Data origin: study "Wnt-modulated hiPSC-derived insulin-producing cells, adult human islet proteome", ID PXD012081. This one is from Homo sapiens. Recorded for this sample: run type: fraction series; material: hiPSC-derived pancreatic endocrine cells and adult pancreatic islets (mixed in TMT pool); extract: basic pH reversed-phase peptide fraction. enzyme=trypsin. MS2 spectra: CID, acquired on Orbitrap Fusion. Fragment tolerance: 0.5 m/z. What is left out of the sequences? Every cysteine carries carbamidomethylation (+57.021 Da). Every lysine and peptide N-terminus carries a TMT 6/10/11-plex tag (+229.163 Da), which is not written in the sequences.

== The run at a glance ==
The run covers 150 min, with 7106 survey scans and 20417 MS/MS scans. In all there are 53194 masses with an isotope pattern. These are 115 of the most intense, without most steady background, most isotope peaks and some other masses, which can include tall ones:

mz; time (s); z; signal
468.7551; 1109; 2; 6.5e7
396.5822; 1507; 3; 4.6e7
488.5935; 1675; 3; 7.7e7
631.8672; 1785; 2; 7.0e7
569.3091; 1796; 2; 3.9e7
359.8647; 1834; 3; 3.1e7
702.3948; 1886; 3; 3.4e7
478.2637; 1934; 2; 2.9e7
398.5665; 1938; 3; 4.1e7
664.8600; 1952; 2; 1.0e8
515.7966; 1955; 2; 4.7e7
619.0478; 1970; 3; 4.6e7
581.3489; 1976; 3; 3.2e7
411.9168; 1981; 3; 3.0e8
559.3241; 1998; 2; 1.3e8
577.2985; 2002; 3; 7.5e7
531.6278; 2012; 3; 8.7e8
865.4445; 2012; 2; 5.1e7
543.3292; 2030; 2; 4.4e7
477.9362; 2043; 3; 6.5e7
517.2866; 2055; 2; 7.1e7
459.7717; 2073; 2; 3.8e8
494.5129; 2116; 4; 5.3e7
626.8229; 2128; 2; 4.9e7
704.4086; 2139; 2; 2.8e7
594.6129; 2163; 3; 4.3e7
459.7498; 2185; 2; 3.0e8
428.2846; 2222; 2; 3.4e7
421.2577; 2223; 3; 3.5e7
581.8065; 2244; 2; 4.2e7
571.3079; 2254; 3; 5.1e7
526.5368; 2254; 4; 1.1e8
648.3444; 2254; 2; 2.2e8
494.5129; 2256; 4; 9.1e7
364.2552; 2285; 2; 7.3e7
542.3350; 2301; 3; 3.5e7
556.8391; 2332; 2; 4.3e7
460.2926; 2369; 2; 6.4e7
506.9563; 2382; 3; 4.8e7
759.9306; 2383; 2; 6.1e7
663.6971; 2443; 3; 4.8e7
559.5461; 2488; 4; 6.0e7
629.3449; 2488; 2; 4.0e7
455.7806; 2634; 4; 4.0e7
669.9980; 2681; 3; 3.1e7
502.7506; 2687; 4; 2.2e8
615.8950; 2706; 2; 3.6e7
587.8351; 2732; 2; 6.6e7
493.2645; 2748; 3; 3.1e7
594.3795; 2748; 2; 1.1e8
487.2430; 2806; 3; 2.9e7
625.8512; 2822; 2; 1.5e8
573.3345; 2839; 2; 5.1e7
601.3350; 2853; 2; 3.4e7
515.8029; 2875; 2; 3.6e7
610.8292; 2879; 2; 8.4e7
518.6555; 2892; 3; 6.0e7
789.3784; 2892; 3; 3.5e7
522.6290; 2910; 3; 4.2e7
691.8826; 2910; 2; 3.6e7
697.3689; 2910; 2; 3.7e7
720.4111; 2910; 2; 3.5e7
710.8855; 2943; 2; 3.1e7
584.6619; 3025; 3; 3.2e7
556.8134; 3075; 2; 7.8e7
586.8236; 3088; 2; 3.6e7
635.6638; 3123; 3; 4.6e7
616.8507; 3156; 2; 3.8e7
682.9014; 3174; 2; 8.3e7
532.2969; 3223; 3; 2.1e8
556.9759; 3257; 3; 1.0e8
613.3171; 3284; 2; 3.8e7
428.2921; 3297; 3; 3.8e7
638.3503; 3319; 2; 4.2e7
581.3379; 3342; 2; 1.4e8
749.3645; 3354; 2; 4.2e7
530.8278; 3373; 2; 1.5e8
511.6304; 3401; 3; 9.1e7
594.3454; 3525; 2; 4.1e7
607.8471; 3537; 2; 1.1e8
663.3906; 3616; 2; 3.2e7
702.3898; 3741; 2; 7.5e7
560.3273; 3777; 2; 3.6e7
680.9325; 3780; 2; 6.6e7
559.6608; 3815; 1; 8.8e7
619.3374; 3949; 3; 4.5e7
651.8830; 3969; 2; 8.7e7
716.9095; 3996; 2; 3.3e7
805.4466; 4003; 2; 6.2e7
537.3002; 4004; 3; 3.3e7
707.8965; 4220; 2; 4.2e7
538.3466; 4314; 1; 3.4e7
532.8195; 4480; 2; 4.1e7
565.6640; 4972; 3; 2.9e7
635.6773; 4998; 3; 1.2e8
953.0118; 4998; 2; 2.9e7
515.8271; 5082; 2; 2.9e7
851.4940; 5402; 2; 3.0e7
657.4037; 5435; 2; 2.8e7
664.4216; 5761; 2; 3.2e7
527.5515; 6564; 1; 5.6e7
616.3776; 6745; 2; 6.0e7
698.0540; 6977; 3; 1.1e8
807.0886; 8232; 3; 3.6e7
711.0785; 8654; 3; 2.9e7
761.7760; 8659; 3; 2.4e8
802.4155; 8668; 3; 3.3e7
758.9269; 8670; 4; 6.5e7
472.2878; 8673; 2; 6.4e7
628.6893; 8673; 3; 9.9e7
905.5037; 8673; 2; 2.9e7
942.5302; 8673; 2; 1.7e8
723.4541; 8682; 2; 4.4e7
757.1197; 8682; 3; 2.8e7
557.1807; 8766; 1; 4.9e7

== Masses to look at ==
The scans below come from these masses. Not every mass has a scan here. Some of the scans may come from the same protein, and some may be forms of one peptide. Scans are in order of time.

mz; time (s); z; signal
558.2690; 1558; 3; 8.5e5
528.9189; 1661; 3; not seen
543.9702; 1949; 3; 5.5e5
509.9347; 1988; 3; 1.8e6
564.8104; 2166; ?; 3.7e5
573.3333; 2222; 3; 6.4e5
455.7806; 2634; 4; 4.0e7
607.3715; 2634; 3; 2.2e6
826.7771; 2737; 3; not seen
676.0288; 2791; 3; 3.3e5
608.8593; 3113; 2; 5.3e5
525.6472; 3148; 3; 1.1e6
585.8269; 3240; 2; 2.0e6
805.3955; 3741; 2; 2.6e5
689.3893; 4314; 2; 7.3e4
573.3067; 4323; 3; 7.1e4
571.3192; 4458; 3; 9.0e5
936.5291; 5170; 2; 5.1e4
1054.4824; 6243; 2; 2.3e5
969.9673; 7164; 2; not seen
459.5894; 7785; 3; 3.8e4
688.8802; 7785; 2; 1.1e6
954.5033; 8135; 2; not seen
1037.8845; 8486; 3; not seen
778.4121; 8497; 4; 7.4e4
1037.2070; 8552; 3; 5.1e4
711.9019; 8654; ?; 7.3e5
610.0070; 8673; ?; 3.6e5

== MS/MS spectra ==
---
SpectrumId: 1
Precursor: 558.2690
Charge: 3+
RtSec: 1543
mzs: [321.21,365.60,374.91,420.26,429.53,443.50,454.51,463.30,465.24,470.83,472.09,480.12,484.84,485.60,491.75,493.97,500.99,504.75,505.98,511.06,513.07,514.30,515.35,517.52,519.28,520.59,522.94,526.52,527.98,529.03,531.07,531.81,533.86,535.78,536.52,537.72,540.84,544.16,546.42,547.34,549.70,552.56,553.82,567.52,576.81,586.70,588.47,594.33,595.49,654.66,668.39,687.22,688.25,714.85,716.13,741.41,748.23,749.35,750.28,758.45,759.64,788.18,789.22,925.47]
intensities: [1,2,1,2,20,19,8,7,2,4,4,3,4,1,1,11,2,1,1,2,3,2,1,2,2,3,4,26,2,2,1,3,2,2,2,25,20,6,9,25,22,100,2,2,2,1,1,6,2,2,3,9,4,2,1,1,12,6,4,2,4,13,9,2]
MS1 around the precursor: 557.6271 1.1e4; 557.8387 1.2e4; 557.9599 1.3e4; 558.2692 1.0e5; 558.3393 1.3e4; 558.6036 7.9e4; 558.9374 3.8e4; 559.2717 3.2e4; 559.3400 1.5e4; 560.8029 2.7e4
Peaks accounted for:
ion	m/z
precursor-18^3+	552.56
b9-18^2+ or b9-17^2+	549.70
b7^2+	443.50
y6	788.18
b6	748.23
b8^2+	493.97
y6 M+1	789.22
y5	687.22
b4	594.33
b6 M+1	749.35
y5 M+1	688.25
b11^2+	668.39
b2	480.12
b4 M+1	595.49
Candidate peptides:
1) YSGGPGHTEGYYR, probability 99%
Source protein: Trafficking protein particle complex subunit 9 (TRAPPC9, Q96Q05)

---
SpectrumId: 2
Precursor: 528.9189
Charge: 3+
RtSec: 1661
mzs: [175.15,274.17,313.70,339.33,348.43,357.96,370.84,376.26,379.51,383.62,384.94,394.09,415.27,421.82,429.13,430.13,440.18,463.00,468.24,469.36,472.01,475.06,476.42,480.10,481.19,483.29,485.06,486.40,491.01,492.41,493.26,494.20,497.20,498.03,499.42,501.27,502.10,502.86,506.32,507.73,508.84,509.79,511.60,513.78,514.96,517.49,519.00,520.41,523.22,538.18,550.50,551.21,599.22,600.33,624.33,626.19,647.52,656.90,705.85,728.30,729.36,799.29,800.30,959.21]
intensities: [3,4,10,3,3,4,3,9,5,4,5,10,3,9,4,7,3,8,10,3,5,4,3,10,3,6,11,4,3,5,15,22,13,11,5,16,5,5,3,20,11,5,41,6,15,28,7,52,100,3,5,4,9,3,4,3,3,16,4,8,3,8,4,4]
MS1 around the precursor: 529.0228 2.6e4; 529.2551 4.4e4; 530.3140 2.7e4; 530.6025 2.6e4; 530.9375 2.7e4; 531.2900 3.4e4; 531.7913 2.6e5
Peaks accounted for:
ion	m/z
precursor-18^3+	523.22
b7^2+	494.20
a3	497.20
b5^2+	394.09
b4^2+	313.70
y7^2+	480.10
b2	468.24
y4	599.22
y5	728.30
y6	799.29
y6 M+1	800.30
b9^2+	624.33
b6^2+	429.13
b10^2+	705.85
y4 M+1	600.33
b2 M+1	469.36
y1	175.15
a2	440.18
y5 M+1	729.36
b4	626.19
Candidate peptides:
1) THGTCAENFYR, probability 99%
Source protein: Zinc finger HIT domain-containing protein 2 (ZNHIT2, Q9UHR6)

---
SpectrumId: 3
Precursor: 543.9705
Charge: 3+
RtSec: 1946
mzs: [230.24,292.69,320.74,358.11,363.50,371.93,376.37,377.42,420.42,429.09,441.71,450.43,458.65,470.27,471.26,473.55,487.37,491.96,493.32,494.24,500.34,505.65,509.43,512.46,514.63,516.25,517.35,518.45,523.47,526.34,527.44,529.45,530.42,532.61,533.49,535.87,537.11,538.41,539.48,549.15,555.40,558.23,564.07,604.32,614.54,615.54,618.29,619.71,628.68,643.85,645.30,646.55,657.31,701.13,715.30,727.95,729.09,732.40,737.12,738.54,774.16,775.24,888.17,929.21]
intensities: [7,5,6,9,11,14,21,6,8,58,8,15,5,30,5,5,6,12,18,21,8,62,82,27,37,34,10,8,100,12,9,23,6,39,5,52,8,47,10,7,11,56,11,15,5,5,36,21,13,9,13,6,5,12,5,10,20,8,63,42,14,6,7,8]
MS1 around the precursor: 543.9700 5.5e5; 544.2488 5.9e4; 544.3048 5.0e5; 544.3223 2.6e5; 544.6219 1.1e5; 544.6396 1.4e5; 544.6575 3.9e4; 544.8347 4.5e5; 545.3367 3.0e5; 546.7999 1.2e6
Peaks accounted for:
ion	m/z
y5^2+	429.09
y7^2+	558.23
y2	532.61
b3	516.25
y6^2+ or b7^2+	493.32
y4^2+	371.93
b5	774.16
b4 or y3	645.30
b3 M+1	517.35
y9^2+	643.85
b5 M+1	775.24
y2 M+1	533.49
Candidate peptides:
1) NGDEENPLKR, probability 99%
Source protein: RNA-binding protein 5 (RBM5, P52756)

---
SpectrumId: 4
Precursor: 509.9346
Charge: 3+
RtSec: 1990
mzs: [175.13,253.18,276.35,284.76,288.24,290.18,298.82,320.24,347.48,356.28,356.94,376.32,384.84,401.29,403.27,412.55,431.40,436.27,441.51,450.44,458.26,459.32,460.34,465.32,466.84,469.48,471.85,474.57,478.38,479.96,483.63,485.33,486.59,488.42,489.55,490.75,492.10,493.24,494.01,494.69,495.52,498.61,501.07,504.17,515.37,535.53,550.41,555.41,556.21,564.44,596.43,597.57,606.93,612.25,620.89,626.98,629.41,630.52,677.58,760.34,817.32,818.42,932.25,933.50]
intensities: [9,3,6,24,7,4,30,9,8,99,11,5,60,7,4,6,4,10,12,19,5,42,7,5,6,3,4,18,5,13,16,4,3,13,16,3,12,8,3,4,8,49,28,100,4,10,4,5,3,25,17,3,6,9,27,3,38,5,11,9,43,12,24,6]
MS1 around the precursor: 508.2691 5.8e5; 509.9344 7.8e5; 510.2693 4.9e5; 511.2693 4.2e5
Peaks accounted for:
ion	m/z
precursor-18^3+	504.17
b4^2+	356.28
b5^2+	384.84
y7	817.32
b2	459.32
y5	629.41
b3^2+	298.82
b9^2+	620.89
b8^2+	564.44
b6^2+	450.44
b3	596.43
y7 M+1	818.42
b10^2+	677.58
y9^2+	535.53
y6	760.34
y1	175.13
y2	288.24
y3	401.29
b2 M+1	460.34
y8^2+	466.84
y5 M+1	630.52
y4	515.37
a2	431.40
b3 M+1	597.57
Candidate peptides:
1) TQHN[Deamidated]GMNNIIR, probability 99%
Source protein: E3 ubiquitin-protein ligase HUWE1 (HUWE1, Q7Z6Z7)

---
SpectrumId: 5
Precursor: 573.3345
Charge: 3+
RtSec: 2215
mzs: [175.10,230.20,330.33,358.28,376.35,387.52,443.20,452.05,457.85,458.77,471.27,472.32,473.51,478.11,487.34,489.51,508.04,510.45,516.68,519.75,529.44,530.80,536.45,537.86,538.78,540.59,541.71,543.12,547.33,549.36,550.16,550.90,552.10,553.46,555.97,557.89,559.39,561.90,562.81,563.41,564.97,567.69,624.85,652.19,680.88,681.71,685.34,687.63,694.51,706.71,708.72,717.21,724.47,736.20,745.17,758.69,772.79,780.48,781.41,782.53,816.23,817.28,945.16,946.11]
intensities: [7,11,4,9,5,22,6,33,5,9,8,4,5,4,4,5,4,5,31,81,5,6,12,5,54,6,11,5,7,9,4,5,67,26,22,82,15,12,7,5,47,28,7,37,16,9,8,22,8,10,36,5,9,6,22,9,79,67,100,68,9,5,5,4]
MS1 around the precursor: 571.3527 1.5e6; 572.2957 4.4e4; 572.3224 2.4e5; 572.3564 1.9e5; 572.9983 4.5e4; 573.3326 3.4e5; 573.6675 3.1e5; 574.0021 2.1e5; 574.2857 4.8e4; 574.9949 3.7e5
Peaks accounted for:
ion	m/z
b9^2+	772.79
b7^2+	652.19
b8^2+	708.72
y5^2+	452.05
y6^2+	516.68
precursor-18^3+	567.69
y4^2+ or y7^3+	387.52
b4	687.63
y9^2+	680.88
b5	816.23
b1	358.28
b2	471.27
y1	175.10
b5 M+1	817.28
a1	330.33
Candidate peptides:
1) QLSEEEKIQR, probability 99%
Source protein: Trafficking protein particle complex subunit 9 (TRAPPC9, Q96Q05)

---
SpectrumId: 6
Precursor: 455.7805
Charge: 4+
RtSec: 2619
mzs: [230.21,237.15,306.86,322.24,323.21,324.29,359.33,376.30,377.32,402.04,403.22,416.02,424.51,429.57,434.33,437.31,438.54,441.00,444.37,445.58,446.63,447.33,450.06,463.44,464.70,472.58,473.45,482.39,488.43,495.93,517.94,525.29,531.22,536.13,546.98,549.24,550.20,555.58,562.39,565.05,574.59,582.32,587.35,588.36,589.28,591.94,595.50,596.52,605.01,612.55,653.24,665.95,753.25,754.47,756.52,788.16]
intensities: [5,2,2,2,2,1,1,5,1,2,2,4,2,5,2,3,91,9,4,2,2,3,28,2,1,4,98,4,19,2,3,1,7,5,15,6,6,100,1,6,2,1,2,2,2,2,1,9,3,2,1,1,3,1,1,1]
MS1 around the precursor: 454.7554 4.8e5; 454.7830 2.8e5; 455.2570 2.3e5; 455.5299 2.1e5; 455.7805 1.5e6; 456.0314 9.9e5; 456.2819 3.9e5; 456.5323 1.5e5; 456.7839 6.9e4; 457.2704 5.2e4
Peaks accounted for:
ion	m/z
y5^2+	438.54
y7^3+ or b7^3+	450.06
y8^3+	488.43
b5^2+	546.98
b6^2+	596.52
y1	376.30
b3^2+	416.02
y1 M+1	377.32
Candidate peptides:
1) ENKDFVRPK, probability 99%
Source protein: Neuronal migration protein doublecortin (DCX, O43602)

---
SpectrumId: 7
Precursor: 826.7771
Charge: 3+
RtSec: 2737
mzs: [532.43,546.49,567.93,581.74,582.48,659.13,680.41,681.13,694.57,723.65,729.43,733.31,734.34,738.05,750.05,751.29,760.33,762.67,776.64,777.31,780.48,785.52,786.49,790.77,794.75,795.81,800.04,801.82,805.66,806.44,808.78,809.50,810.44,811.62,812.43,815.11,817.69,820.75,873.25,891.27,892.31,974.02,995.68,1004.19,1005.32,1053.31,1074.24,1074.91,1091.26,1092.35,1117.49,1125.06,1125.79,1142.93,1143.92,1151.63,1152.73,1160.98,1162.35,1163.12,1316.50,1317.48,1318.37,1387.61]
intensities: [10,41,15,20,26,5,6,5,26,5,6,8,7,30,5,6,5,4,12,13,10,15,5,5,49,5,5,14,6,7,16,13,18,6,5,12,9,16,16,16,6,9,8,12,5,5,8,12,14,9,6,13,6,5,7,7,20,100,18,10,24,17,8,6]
Peaks accounted for:
ion	m/z
b11^2+	794.75
y11^2+ or b6^2+	546.49
b10^2+	738.05
y14^2+ or b9^2+	694.57
y13	1316.50
b7^2+	581.74
b19^2+	1152.73
b7	1162.35
y13 M+1	1317.48
y9	891.27
y11 or b6	1091.26
y10	1004.19
y19^2+	1074.91
b15^2+	974.02
y7	733.31
y17^2+	995.68
y9 M+1	892.31
y10 M+1	1005.32
Candidate peptides:
1) TSANMKAPQSLASSNSAQAR, probability 99%
Source protein: Neuronal migration protein doublecortin (DCX, O43602)

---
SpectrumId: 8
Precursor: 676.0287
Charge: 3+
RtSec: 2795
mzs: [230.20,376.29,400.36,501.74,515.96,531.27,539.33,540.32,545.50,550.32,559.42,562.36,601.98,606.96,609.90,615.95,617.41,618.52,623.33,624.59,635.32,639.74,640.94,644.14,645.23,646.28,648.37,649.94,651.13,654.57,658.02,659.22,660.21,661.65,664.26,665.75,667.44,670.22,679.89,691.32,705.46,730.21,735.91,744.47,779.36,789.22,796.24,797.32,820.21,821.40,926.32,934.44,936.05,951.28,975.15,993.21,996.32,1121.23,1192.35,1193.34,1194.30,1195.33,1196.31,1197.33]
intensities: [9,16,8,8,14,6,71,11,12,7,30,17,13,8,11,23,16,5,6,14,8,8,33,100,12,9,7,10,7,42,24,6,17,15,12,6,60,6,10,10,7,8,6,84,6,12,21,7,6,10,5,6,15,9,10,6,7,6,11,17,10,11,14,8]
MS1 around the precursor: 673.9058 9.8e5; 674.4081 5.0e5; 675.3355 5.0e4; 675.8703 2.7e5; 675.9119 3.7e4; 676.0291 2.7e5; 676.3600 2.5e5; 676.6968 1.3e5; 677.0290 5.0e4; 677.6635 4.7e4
Peaks accounted for:
ion	m/z
b12^2+	744.47
y5	539.33
b9^2+	559.42
b10^2+	615.95
y7	796.24
b8^2+	515.96
y5 M+1	540.32
b11^2+	679.89
b14^2+ or y16^2+	821.40
b9-18^2+	550.32
y7 M+1	797.32
y7-17	779.36
Candidate peptides:
1) RPTSAAGCSLQEPGPLR, probability 99%
Source protein: Protein Shroom3 (SHROOM3, Q8TF72)

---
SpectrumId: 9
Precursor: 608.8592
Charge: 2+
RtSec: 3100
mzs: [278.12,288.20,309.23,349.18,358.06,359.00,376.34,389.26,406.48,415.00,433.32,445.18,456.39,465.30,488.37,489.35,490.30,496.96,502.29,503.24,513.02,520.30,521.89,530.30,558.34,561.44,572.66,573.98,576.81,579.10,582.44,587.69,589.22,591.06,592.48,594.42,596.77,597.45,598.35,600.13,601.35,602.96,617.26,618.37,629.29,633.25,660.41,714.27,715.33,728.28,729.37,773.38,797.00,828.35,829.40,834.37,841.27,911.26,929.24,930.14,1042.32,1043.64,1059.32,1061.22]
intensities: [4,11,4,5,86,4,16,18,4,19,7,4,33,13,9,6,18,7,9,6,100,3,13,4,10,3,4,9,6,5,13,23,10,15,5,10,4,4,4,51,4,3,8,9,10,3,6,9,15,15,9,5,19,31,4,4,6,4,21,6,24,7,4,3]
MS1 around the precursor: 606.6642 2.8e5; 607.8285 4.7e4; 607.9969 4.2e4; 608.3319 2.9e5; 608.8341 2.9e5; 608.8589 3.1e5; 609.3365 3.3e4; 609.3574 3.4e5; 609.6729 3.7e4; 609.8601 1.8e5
Peaks accounted for:
ion	m/z
precursor-18^2+	600.13
b7	1042.32
b6	929.24
y2	288.20
b4	714.27
y7-17	841.27
b6 M+1	930.14
b6-18	911.26
Candidate peptides:
1) EELLSQIR, probability 45%
2) EEILSGALR, probability 15%
3) another sequence or form, probability 40%

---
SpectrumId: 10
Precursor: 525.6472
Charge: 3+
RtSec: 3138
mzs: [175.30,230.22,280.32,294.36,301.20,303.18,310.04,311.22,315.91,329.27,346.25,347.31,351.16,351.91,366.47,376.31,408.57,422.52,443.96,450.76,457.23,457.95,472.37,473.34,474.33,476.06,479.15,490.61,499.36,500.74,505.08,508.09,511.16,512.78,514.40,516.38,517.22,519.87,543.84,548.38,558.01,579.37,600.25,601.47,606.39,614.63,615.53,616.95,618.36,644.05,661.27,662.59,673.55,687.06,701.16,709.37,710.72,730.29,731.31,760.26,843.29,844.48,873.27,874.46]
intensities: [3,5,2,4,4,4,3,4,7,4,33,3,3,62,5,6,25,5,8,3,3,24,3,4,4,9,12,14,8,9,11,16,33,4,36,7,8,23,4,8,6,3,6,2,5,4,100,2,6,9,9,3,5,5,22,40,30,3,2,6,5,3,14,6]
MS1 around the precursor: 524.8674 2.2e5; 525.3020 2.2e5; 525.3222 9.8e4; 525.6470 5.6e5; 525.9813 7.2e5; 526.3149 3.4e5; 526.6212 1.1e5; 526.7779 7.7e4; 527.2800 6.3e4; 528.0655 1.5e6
Peaks accounted for:
ion	m/z
b7^2+	615.53
b2^2+	351.91
b5^2+	514.40
y3	346.25
b3^2+	408.57
b4^2+	457.95
precursor-18^3+	519.87
b9^2+	701.16
y8	873.27
b8^2+	644.05
y6	661.27
y5	548.38
b6^2+	558.01
y8 M+1	874.46
y7	760.26
Candidate peptides:
1) KDLVLSDGNR, probability 99%
Source protein: RNA-binding protein 5 (RBM5, P52756)

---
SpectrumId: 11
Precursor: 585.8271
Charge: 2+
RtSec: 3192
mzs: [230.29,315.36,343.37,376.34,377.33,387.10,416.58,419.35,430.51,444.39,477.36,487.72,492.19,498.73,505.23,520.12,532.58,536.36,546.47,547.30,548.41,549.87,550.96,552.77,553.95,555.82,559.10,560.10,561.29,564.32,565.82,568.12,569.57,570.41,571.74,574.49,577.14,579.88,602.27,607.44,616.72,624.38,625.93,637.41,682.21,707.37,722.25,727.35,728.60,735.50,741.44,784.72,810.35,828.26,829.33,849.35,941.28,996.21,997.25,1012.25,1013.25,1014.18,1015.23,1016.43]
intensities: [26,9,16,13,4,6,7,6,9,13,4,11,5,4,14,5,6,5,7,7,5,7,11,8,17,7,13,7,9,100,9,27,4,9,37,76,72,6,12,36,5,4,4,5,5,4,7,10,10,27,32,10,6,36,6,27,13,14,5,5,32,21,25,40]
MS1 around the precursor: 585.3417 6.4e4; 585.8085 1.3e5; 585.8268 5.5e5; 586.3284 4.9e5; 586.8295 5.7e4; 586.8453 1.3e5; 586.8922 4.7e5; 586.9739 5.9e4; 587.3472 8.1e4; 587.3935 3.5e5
Peaks accounted for:
ion	m/z
y4	564.32
precursor-18^2+	577.14
y6	828.26
b3	607.44
b5	849.35
b4	735.50
b1	343.37
b2	444.39
y5	727.35
a1	315.36
y3-17	419.35
y6-18	810.35
y6 M+1	829.33
Candidate peptides:
1) LTYQNFR, probability 99%
Source protein: FRAS1-related extracellular matrix protein 2 (FREM2, Q5SZK8)

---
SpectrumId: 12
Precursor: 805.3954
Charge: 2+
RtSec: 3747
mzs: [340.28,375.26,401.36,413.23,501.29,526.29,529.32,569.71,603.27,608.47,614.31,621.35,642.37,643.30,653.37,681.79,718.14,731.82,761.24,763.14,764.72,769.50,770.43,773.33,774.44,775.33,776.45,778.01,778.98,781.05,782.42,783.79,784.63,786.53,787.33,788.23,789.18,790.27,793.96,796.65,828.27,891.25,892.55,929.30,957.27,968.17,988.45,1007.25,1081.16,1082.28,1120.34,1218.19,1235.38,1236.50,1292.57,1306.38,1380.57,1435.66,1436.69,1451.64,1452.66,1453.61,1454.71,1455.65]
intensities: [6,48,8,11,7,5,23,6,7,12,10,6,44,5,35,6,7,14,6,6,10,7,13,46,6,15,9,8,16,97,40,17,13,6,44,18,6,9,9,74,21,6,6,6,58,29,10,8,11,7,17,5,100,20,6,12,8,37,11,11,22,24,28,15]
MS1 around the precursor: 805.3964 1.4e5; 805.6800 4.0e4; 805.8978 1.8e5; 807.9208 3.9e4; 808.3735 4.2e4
Peaks accounted for:
ion	m/z
b8	1235.38
precursor-18^2+	796.65
b6	957.27
y3	375.26
b4	642.37
y6	782.42
b10	1435.66
y5	653.37
y7	968.17
b3	529.32
b5	828.27
b8 M+1	1236.50
b7	1120.34
b9 or y10-17	1306.38
b10 M+1	1436.69
a4	614.31
b2	401.36
a3	501.29
b4 M+1	643.30
Candidate peptides:
1) GNQLWEYDAER, probability 99%
Source protein: Polypeptide N-acetylgalactosaminyltransferase 13 (GALNT13, Q8IUC8)

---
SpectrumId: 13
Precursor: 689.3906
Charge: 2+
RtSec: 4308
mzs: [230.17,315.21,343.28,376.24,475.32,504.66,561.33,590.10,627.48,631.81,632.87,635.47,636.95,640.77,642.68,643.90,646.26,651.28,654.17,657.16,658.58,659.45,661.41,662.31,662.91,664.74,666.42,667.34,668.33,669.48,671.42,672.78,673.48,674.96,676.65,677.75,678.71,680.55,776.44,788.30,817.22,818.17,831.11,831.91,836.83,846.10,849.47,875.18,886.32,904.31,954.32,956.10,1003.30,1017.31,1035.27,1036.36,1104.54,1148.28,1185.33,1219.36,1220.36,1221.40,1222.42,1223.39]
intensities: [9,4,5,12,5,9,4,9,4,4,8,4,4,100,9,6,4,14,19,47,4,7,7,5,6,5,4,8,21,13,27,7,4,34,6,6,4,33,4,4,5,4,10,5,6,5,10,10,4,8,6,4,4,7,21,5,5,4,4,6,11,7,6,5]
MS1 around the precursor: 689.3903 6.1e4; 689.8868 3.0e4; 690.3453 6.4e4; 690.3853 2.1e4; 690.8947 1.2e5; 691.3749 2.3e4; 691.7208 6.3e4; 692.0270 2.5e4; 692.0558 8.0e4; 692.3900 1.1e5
Peaks accounted for:
ion	m/z
precursor-18^2+	680.55
y9	1035.27
y8	875.18
b3	590.10
b6	904.31
y9 M+1	1036.36
b6-18	886.32
y7	788.30
Candidate peptides:
1) ICSVSQISVR, probability 99%
Source protein: Trafficking protein particle complex subunit 9 (TRAPPC9, Q96Q05)

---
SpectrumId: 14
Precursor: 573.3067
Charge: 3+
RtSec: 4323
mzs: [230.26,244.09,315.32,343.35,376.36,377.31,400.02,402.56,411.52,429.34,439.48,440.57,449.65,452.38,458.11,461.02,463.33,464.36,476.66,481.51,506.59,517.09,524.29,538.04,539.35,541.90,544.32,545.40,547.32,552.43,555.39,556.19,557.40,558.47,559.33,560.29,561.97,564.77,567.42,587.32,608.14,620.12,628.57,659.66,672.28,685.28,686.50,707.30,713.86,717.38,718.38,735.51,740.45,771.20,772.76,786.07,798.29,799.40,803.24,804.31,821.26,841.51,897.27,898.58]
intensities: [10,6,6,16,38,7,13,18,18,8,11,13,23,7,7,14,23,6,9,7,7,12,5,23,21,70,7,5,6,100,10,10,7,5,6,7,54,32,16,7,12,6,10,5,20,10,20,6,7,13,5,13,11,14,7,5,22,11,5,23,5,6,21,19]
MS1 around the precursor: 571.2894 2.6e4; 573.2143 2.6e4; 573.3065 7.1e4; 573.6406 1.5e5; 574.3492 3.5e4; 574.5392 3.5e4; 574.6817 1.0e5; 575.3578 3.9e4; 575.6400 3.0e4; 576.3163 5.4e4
Peaks accounted for:
ion	m/z
b7-18^2+	561.97
y1	376.36
b5^2+	449.65
y2	463.33
b4	798.29
b5	897.27
y5^2+	411.52
precursor-18^3+	567.42
y6^2+	461.02
b4 M+1	799.40
b8^2+	628.57
b3	685.28
y3-18	560.29
y1 M+1	377.31
y4	707.30
y2 M+1	464.36
y5	821.26
Candidate peptides:
1) EYYLVNEDSK, probability 99%
Source protein: FRAS1-related extracellular matrix protein 2 (FREM2, Q5SZK8)

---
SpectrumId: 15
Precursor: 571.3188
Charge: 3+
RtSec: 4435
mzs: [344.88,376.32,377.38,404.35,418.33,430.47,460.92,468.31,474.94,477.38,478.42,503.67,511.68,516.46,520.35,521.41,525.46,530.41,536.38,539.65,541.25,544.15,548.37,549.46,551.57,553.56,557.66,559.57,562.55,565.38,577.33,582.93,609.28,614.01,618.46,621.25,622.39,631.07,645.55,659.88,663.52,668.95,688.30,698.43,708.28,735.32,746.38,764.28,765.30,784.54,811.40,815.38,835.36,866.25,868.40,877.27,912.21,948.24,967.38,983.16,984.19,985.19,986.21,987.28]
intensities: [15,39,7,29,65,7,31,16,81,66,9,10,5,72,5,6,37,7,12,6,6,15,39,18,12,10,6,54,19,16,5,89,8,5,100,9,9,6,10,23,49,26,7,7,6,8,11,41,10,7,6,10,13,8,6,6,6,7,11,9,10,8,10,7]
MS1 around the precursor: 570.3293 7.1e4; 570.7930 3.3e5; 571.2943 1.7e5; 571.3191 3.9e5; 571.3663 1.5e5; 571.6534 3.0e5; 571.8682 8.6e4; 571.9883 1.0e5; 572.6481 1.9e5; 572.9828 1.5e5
Peaks accounted for:
ion	m/z
b9^2+	618.46
b8^2+	582.93
b6^2+	474.94
b7-18^2+	516.46
y2	477.38
b5^2+	418.33
y4	663.52
y3	548.37
y1	376.32
b7^2+	525.46
b10^2+	668.95
b10-18^2+	659.88
y3 M+1	549.46
b2	468.31
precursor-18^3+	565.38
b4^2+	344.88
b5	835.36
y2 M+1	478.42
y3-18	530.41
b4	688.30
y1 M+1	377.38
y8^2+	541.25
Candidate peptides:
1) THYGFLTDATK, probability 99%
Source protein: FRAS1-related extracellular matrix protein 2 (FREM2, Q5SZK8)

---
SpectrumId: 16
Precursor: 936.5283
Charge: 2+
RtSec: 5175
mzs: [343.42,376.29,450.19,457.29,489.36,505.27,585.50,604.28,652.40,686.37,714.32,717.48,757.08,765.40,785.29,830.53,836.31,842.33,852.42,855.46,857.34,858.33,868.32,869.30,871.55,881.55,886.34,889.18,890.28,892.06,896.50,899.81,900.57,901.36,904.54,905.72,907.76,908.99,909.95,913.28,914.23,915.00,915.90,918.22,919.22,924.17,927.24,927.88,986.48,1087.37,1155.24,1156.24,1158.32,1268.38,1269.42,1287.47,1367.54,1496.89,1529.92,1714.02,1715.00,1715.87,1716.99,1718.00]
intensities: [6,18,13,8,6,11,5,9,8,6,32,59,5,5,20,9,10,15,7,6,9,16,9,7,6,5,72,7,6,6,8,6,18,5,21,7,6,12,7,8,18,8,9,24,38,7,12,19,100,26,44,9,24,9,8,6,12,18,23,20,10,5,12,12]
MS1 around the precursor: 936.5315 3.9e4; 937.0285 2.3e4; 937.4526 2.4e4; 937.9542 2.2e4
Peaks accounted for:
ion	m/z
y7	986.48
b6	886.34
y4	717.48
b9	1155.24
b4	714.32
y8	1087.37
y9	1158.32
y12	1529.92
b5	785.29
y1	376.29
b12	1496.89
a6	858.33
b11	1367.54
precursor-18^2+	927.24
y2	505.27
b10	1268.38
b6-18	868.32
y3	604.28
b9 M+1	1156.24
b2	457.29
b10 M+1	1269.42
y10	1287.47
a4	686.37
y6-18	871.55
y12^2+	765.40
Candidate peptides:
1) INQEATPGDIVEK, probability 99%
Source protein: C-myc promoter-binding protein (DENND4A, Q7Z401)

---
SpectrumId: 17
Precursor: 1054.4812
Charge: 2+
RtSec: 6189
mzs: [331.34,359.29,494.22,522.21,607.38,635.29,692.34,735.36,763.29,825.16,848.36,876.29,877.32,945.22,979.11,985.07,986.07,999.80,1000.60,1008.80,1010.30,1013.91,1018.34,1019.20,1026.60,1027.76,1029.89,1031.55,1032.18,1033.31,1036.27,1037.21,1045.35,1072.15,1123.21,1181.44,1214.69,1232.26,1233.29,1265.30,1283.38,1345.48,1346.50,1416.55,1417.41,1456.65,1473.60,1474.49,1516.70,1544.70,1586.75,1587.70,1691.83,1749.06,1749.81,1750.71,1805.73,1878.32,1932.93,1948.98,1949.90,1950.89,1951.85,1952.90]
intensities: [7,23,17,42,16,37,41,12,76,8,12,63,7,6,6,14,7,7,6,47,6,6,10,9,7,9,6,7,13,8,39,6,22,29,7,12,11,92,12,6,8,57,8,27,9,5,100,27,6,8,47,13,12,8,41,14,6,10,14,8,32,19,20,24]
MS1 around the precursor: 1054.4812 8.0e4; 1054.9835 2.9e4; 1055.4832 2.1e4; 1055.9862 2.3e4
Peaks accounted for:
ion	m/z
y13	1473.60
y10	1232.26
b5	763.29
b6	876.29
y11	1345.48
y14	1586.75
b2	522.21
y15	1749.81
b4	692.34
b7	1036.27
b3	635.29
y9	1072.15
y13 M+1	1474.49
y12	1416.55
b1	359.29
precursor-18^2+	1045.35
a2	494.22
a3	607.38
y8	985.07
y15 M+1	1750.71
y14 M+1	1587.70
a5	735.36
y10 M+1	1233.29
b12	1691.83
a6	848.36
b7-18	1018.34
y12 M+1	1417.41
y7	825.16
b9	1283.38
b11	1544.70
y11 M+1	1346.50
b6 M+1	877.32
a1	331.34
y8 M+1	986.07
a11	1516.70
b7 M+1	1037.21
b14	1805.73
y13-17	1456.65
Candidate peptides:
1) EYLGAICSCTCFGGQR, probability 99%
Source protein: Fibronectin (FN1, P02751)

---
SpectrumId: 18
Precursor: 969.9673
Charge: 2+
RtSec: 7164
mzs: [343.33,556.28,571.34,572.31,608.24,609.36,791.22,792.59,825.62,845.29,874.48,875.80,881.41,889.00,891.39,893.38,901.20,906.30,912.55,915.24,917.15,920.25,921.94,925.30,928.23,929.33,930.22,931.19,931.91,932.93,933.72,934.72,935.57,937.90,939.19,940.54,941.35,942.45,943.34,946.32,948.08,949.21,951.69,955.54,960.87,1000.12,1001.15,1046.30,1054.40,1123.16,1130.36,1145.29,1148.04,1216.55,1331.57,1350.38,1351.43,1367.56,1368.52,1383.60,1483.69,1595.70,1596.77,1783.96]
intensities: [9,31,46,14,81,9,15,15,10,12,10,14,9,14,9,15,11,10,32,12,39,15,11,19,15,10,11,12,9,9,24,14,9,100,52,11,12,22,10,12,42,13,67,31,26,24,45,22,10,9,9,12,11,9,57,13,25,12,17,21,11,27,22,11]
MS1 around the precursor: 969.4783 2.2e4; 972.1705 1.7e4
Peaks accounted for:
ion	m/z
y4	608.24
b10	1331.57
b3	556.28
y13	1595.70
precursor-18^2+	960.87
y13 M+1	1596.77
y11	1383.60
y7	893.38
b9	1216.55
y4 M+1	609.36
Candidate peptides:
1) NPDIFTEVAN[Deamidated]CCIR, probability 99%
Source protein: E3 ubiquitin-protein ligase HUWE1 (HUWE1, Q7Z6Z7)

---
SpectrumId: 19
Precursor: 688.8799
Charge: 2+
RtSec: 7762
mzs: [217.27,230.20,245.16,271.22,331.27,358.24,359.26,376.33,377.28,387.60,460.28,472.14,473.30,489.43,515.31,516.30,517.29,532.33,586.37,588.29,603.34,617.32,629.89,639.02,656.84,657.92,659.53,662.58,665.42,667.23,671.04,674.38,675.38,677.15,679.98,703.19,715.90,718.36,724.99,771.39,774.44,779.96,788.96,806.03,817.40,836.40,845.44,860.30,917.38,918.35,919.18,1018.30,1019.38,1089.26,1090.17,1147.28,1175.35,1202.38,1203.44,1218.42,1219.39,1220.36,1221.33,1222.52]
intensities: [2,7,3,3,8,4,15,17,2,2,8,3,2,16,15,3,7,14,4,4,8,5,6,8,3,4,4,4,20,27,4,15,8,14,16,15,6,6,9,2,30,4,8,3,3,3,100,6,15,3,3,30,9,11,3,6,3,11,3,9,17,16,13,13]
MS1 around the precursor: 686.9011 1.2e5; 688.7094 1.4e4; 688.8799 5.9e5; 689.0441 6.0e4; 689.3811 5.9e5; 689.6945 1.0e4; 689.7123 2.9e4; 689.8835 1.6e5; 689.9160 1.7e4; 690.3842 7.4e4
Peaks accounted for:
ion	m/z
b6	845.44
y9	1018.30
b5	774.44
precursor-18^2+	679.98
y8	917.38
y4-17	515.31
b1	359.26
y6	674.38
b4	703.19
y4	532.33
b8	1089.26
b9	1202.38
y9 M+1	1019.38
a1	331.27
y5	603.34
b2	460.28
b3	517.29
y7	860.30
y5-17	586.37
a6	817.40
b9 M+1	1203.44
b8 M+1	1090.17
y8 M+1	918.35
y4-17 M+1	516.30
y2-17	271.22
Candidate peptides:
1) ETGWAAPFLR, probability 99%
Source protein: Synaptophysin (SYP, P08247)

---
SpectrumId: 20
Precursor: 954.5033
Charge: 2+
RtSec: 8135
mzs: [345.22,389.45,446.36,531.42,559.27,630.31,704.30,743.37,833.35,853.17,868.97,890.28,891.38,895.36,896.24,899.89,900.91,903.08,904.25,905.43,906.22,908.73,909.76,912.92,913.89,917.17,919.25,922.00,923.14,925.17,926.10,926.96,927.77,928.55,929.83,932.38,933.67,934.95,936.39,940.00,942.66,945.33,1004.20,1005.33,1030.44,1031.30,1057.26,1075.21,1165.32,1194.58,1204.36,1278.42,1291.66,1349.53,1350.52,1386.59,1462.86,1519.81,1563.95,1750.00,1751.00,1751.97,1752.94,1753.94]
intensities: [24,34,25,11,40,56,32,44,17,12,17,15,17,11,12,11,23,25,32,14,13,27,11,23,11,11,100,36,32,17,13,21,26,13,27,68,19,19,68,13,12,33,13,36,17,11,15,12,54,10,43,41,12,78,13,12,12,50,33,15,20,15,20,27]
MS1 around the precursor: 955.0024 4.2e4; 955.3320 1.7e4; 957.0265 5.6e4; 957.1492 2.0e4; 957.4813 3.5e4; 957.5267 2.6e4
Peaks accounted for:
ion	m/z
y12	1349.53
b4	630.31
y10	1165.32
b12	1519.81
b5	743.37
b9	1204.36
y11	1278.42
b3	559.27
y9	1005.33
y3	389.45
precursor-18^2+	945.33
y14	1563.95
y6	704.30
y8	904.25
b2	446.36
b1	345.22
y7	833.35
y8 M+1	905.43
y12 M+1	1350.52
b7	1004.20
y13	1462.86
b10	1291.66
b11-18	1386.59
a3	531.42
Candidate peptides:
1) DTIALCTAESIDTLR, probability 99%
Source protein: Phospholipid-transporting ATPase IG (ATP11C, Q8NB49)

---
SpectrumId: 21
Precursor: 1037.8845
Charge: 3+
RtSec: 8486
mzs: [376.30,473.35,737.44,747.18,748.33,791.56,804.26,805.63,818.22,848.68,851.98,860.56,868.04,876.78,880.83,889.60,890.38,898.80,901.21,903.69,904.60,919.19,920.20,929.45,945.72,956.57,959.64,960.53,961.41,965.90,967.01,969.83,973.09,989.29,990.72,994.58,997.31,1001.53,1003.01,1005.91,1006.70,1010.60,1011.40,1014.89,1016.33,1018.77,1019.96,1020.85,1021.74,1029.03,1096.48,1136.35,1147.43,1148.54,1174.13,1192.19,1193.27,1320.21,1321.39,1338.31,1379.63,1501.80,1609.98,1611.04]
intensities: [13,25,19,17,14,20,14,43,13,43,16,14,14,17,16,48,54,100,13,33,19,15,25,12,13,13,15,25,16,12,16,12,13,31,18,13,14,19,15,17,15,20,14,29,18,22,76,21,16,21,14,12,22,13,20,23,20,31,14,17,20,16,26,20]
Peaks accounted for:
ion	m/z
b11^2+	805.63
b13^2+	903.69
b11	1609.98
y2	473.35
b17^2+	1147.43
b11 M+1	1611.04
y4	747.18
y11	1501.80
b16^2+	1096.48
y5	818.22
b5	945.72
y1	376.30
Candidate peptides:
1) AKESAEPMSGYPVICITACNPK at M+1, probability 99%
Source protein: FRAS1-related extracellular matrix protein 2 (FREM2, Q5SZK8)

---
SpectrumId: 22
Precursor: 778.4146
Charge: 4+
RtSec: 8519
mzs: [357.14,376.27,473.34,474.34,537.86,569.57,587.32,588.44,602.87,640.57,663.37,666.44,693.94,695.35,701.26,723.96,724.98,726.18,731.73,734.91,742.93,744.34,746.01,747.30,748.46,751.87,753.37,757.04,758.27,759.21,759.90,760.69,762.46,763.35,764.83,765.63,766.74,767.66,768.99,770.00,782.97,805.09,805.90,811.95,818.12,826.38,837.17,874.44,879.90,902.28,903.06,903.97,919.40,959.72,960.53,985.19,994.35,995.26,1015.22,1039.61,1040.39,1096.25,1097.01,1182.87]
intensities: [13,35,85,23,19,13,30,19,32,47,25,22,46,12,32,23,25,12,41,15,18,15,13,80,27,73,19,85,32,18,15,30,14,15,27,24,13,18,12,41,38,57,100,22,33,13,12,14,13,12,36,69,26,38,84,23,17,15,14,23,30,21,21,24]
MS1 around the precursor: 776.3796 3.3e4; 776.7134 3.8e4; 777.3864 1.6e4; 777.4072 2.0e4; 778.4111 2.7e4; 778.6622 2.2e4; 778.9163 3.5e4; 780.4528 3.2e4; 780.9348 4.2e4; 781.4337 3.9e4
Peaks accounted for:
ion	m/z
b11^2+	805.90
y2	473.34
y4	747.30
y11^2+	751.87
b13^2+	903.97
y1	376.27
y3	587.32
y4 M+1	748.46
y6	919.40
b18^2+	1182.87
y2 M+1	474.34
b10^2+	723.96
b16^2+	1097.01
b6^2+	537.86
b4	874.44
b9^2+	695.35
Candidate peptides:
1) AKESAEPMSGYPVICITACNPK, probability 99%
Source protein: FRAS1-related extracellular matrix protein 2 (FREM2, Q5SZK8)

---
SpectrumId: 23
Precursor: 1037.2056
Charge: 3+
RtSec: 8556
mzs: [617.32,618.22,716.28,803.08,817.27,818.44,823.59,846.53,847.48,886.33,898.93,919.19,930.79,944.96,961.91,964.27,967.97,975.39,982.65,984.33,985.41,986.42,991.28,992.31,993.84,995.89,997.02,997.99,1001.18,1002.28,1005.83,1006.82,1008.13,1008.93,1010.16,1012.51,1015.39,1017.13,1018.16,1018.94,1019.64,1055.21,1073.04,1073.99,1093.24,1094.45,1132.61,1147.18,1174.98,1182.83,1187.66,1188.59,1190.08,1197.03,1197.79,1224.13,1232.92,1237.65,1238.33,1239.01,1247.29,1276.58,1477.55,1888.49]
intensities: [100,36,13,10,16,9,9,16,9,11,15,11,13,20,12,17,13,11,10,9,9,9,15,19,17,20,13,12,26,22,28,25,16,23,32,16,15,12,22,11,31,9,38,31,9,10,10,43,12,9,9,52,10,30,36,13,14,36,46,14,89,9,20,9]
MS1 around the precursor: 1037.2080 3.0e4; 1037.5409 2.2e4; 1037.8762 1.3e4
Peaks accounted for:
ion	m/z
y4	617.32
b20^2+	1247.29
b19-18^2+	1188.59
b20-18^2+	1238.33
b18^2+	1147.18
y4 M+1	618.22
b19^2+	1197.79
b16^2+	1008.93
b15^2+	944.96
y6	817.27
y5	716.28
y17^2+	982.65
y6 M+1	818.44
Candidate peptides:
1) YYRITYGETGGN[Deamidated]SPVQEFTVPGSK, probability 25%
2) YYRITYGETGGNSPVQ[Deamidated]EFTVPGSK, probability 10%
3) another sequence or form, probability 65%
Source protein: Fibronectin (FN1, P02751), if the peptide is right

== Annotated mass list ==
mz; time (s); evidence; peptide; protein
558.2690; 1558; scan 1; YSGGPGHTEGYYR; TRAPPC9
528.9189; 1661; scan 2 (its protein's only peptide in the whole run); THGTCAENFYR; ZNHIT2 (rests on one peptide)
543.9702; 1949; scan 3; NGDEENPLKR; RBM5
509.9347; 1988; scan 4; TQHN[Deamidated]GMNNIIR; HUWE1
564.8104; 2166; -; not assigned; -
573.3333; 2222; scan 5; QLSEEEKIQR; TRAPPC9
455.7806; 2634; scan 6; ENKDFVRPK; DCX
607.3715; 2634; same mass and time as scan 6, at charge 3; ENKDFVRPK; DCX
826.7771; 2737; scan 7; TSANMKAPQSLASSNSAQAR; DCX
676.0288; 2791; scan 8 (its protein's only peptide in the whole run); RPTSAAGCSLQEPGPLR; SHROOM3 (rests on one peptide)
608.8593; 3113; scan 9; EELLSQIR (only a guess); -
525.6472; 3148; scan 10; KDLVLSDGNR; RBM5
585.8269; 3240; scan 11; LTYQNFR; FREM2
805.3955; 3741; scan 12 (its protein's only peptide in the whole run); GNQLWEYDAER; GALNT13 (rests on one peptide)
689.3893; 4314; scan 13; ICSVSQISVR; TRAPPC9
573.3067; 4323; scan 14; EYYLVNEDSK; FREM2
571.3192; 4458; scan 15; THYGFLTDATK; FREM2
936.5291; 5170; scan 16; INQEATPGDIVEK; DENND4A
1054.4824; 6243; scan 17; EYLGAICSCTCFGGQR; FN1
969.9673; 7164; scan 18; NPDIFTEVAN[Deamidated]CCIR; HUWE1
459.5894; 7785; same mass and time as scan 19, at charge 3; ETGWAAPFLR; SYP
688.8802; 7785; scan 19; ETGWAAPFLR; SYP
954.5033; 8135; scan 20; DTIALCTAESIDTLR; ATP11C
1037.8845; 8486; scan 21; AKESAEPMSGYPVICITACNPK at M+1; FREM2
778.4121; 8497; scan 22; AKESAEPMSGYPVICITACNPK; FREM2
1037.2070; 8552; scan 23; YYRITYGETGGN[Deamidated]SPVQEFTVPGSK (only a guess); FN1, if the peptide is right
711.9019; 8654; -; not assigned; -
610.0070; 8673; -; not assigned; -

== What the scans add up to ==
- Scans 1, 5 and 13: 3 peptides of Trafficking protein particle complex subunit 9 (TRAPPC9, Q96Q05). These scans cover residues 38-47, 378-387 and 862-874 of its 1148 residues.
- Scans 3 and 10: 2 peptides of RNA-binding protein 5 (RBM5, P52756). These scans cover residues 318-327 and 605-614 of its 815 residues.
- Scans 4 and 18: 2 peptides of E3 ubiquitin-protein ligase HUWE1 (HUWE1, Q7Z6Z7). These scans cover residues 1881-1894 and 2204-2214 of its 4374 residues.
- Scans 6 and 7: 2 peptides of Neuronal migration protein doublecortin (DCX, O43602). These scans cover residues 152-180 of its 365 residues.
- Scans 11, 14, 15, 21 and 22: 4 peptides of FRAS1-related extracellular matrix protein 2 (FREM2, Q5SZK8). These scans cover residues 1759-1765, 1776-1785, 2389-2410 and 2591-2601 of its 3169 residues.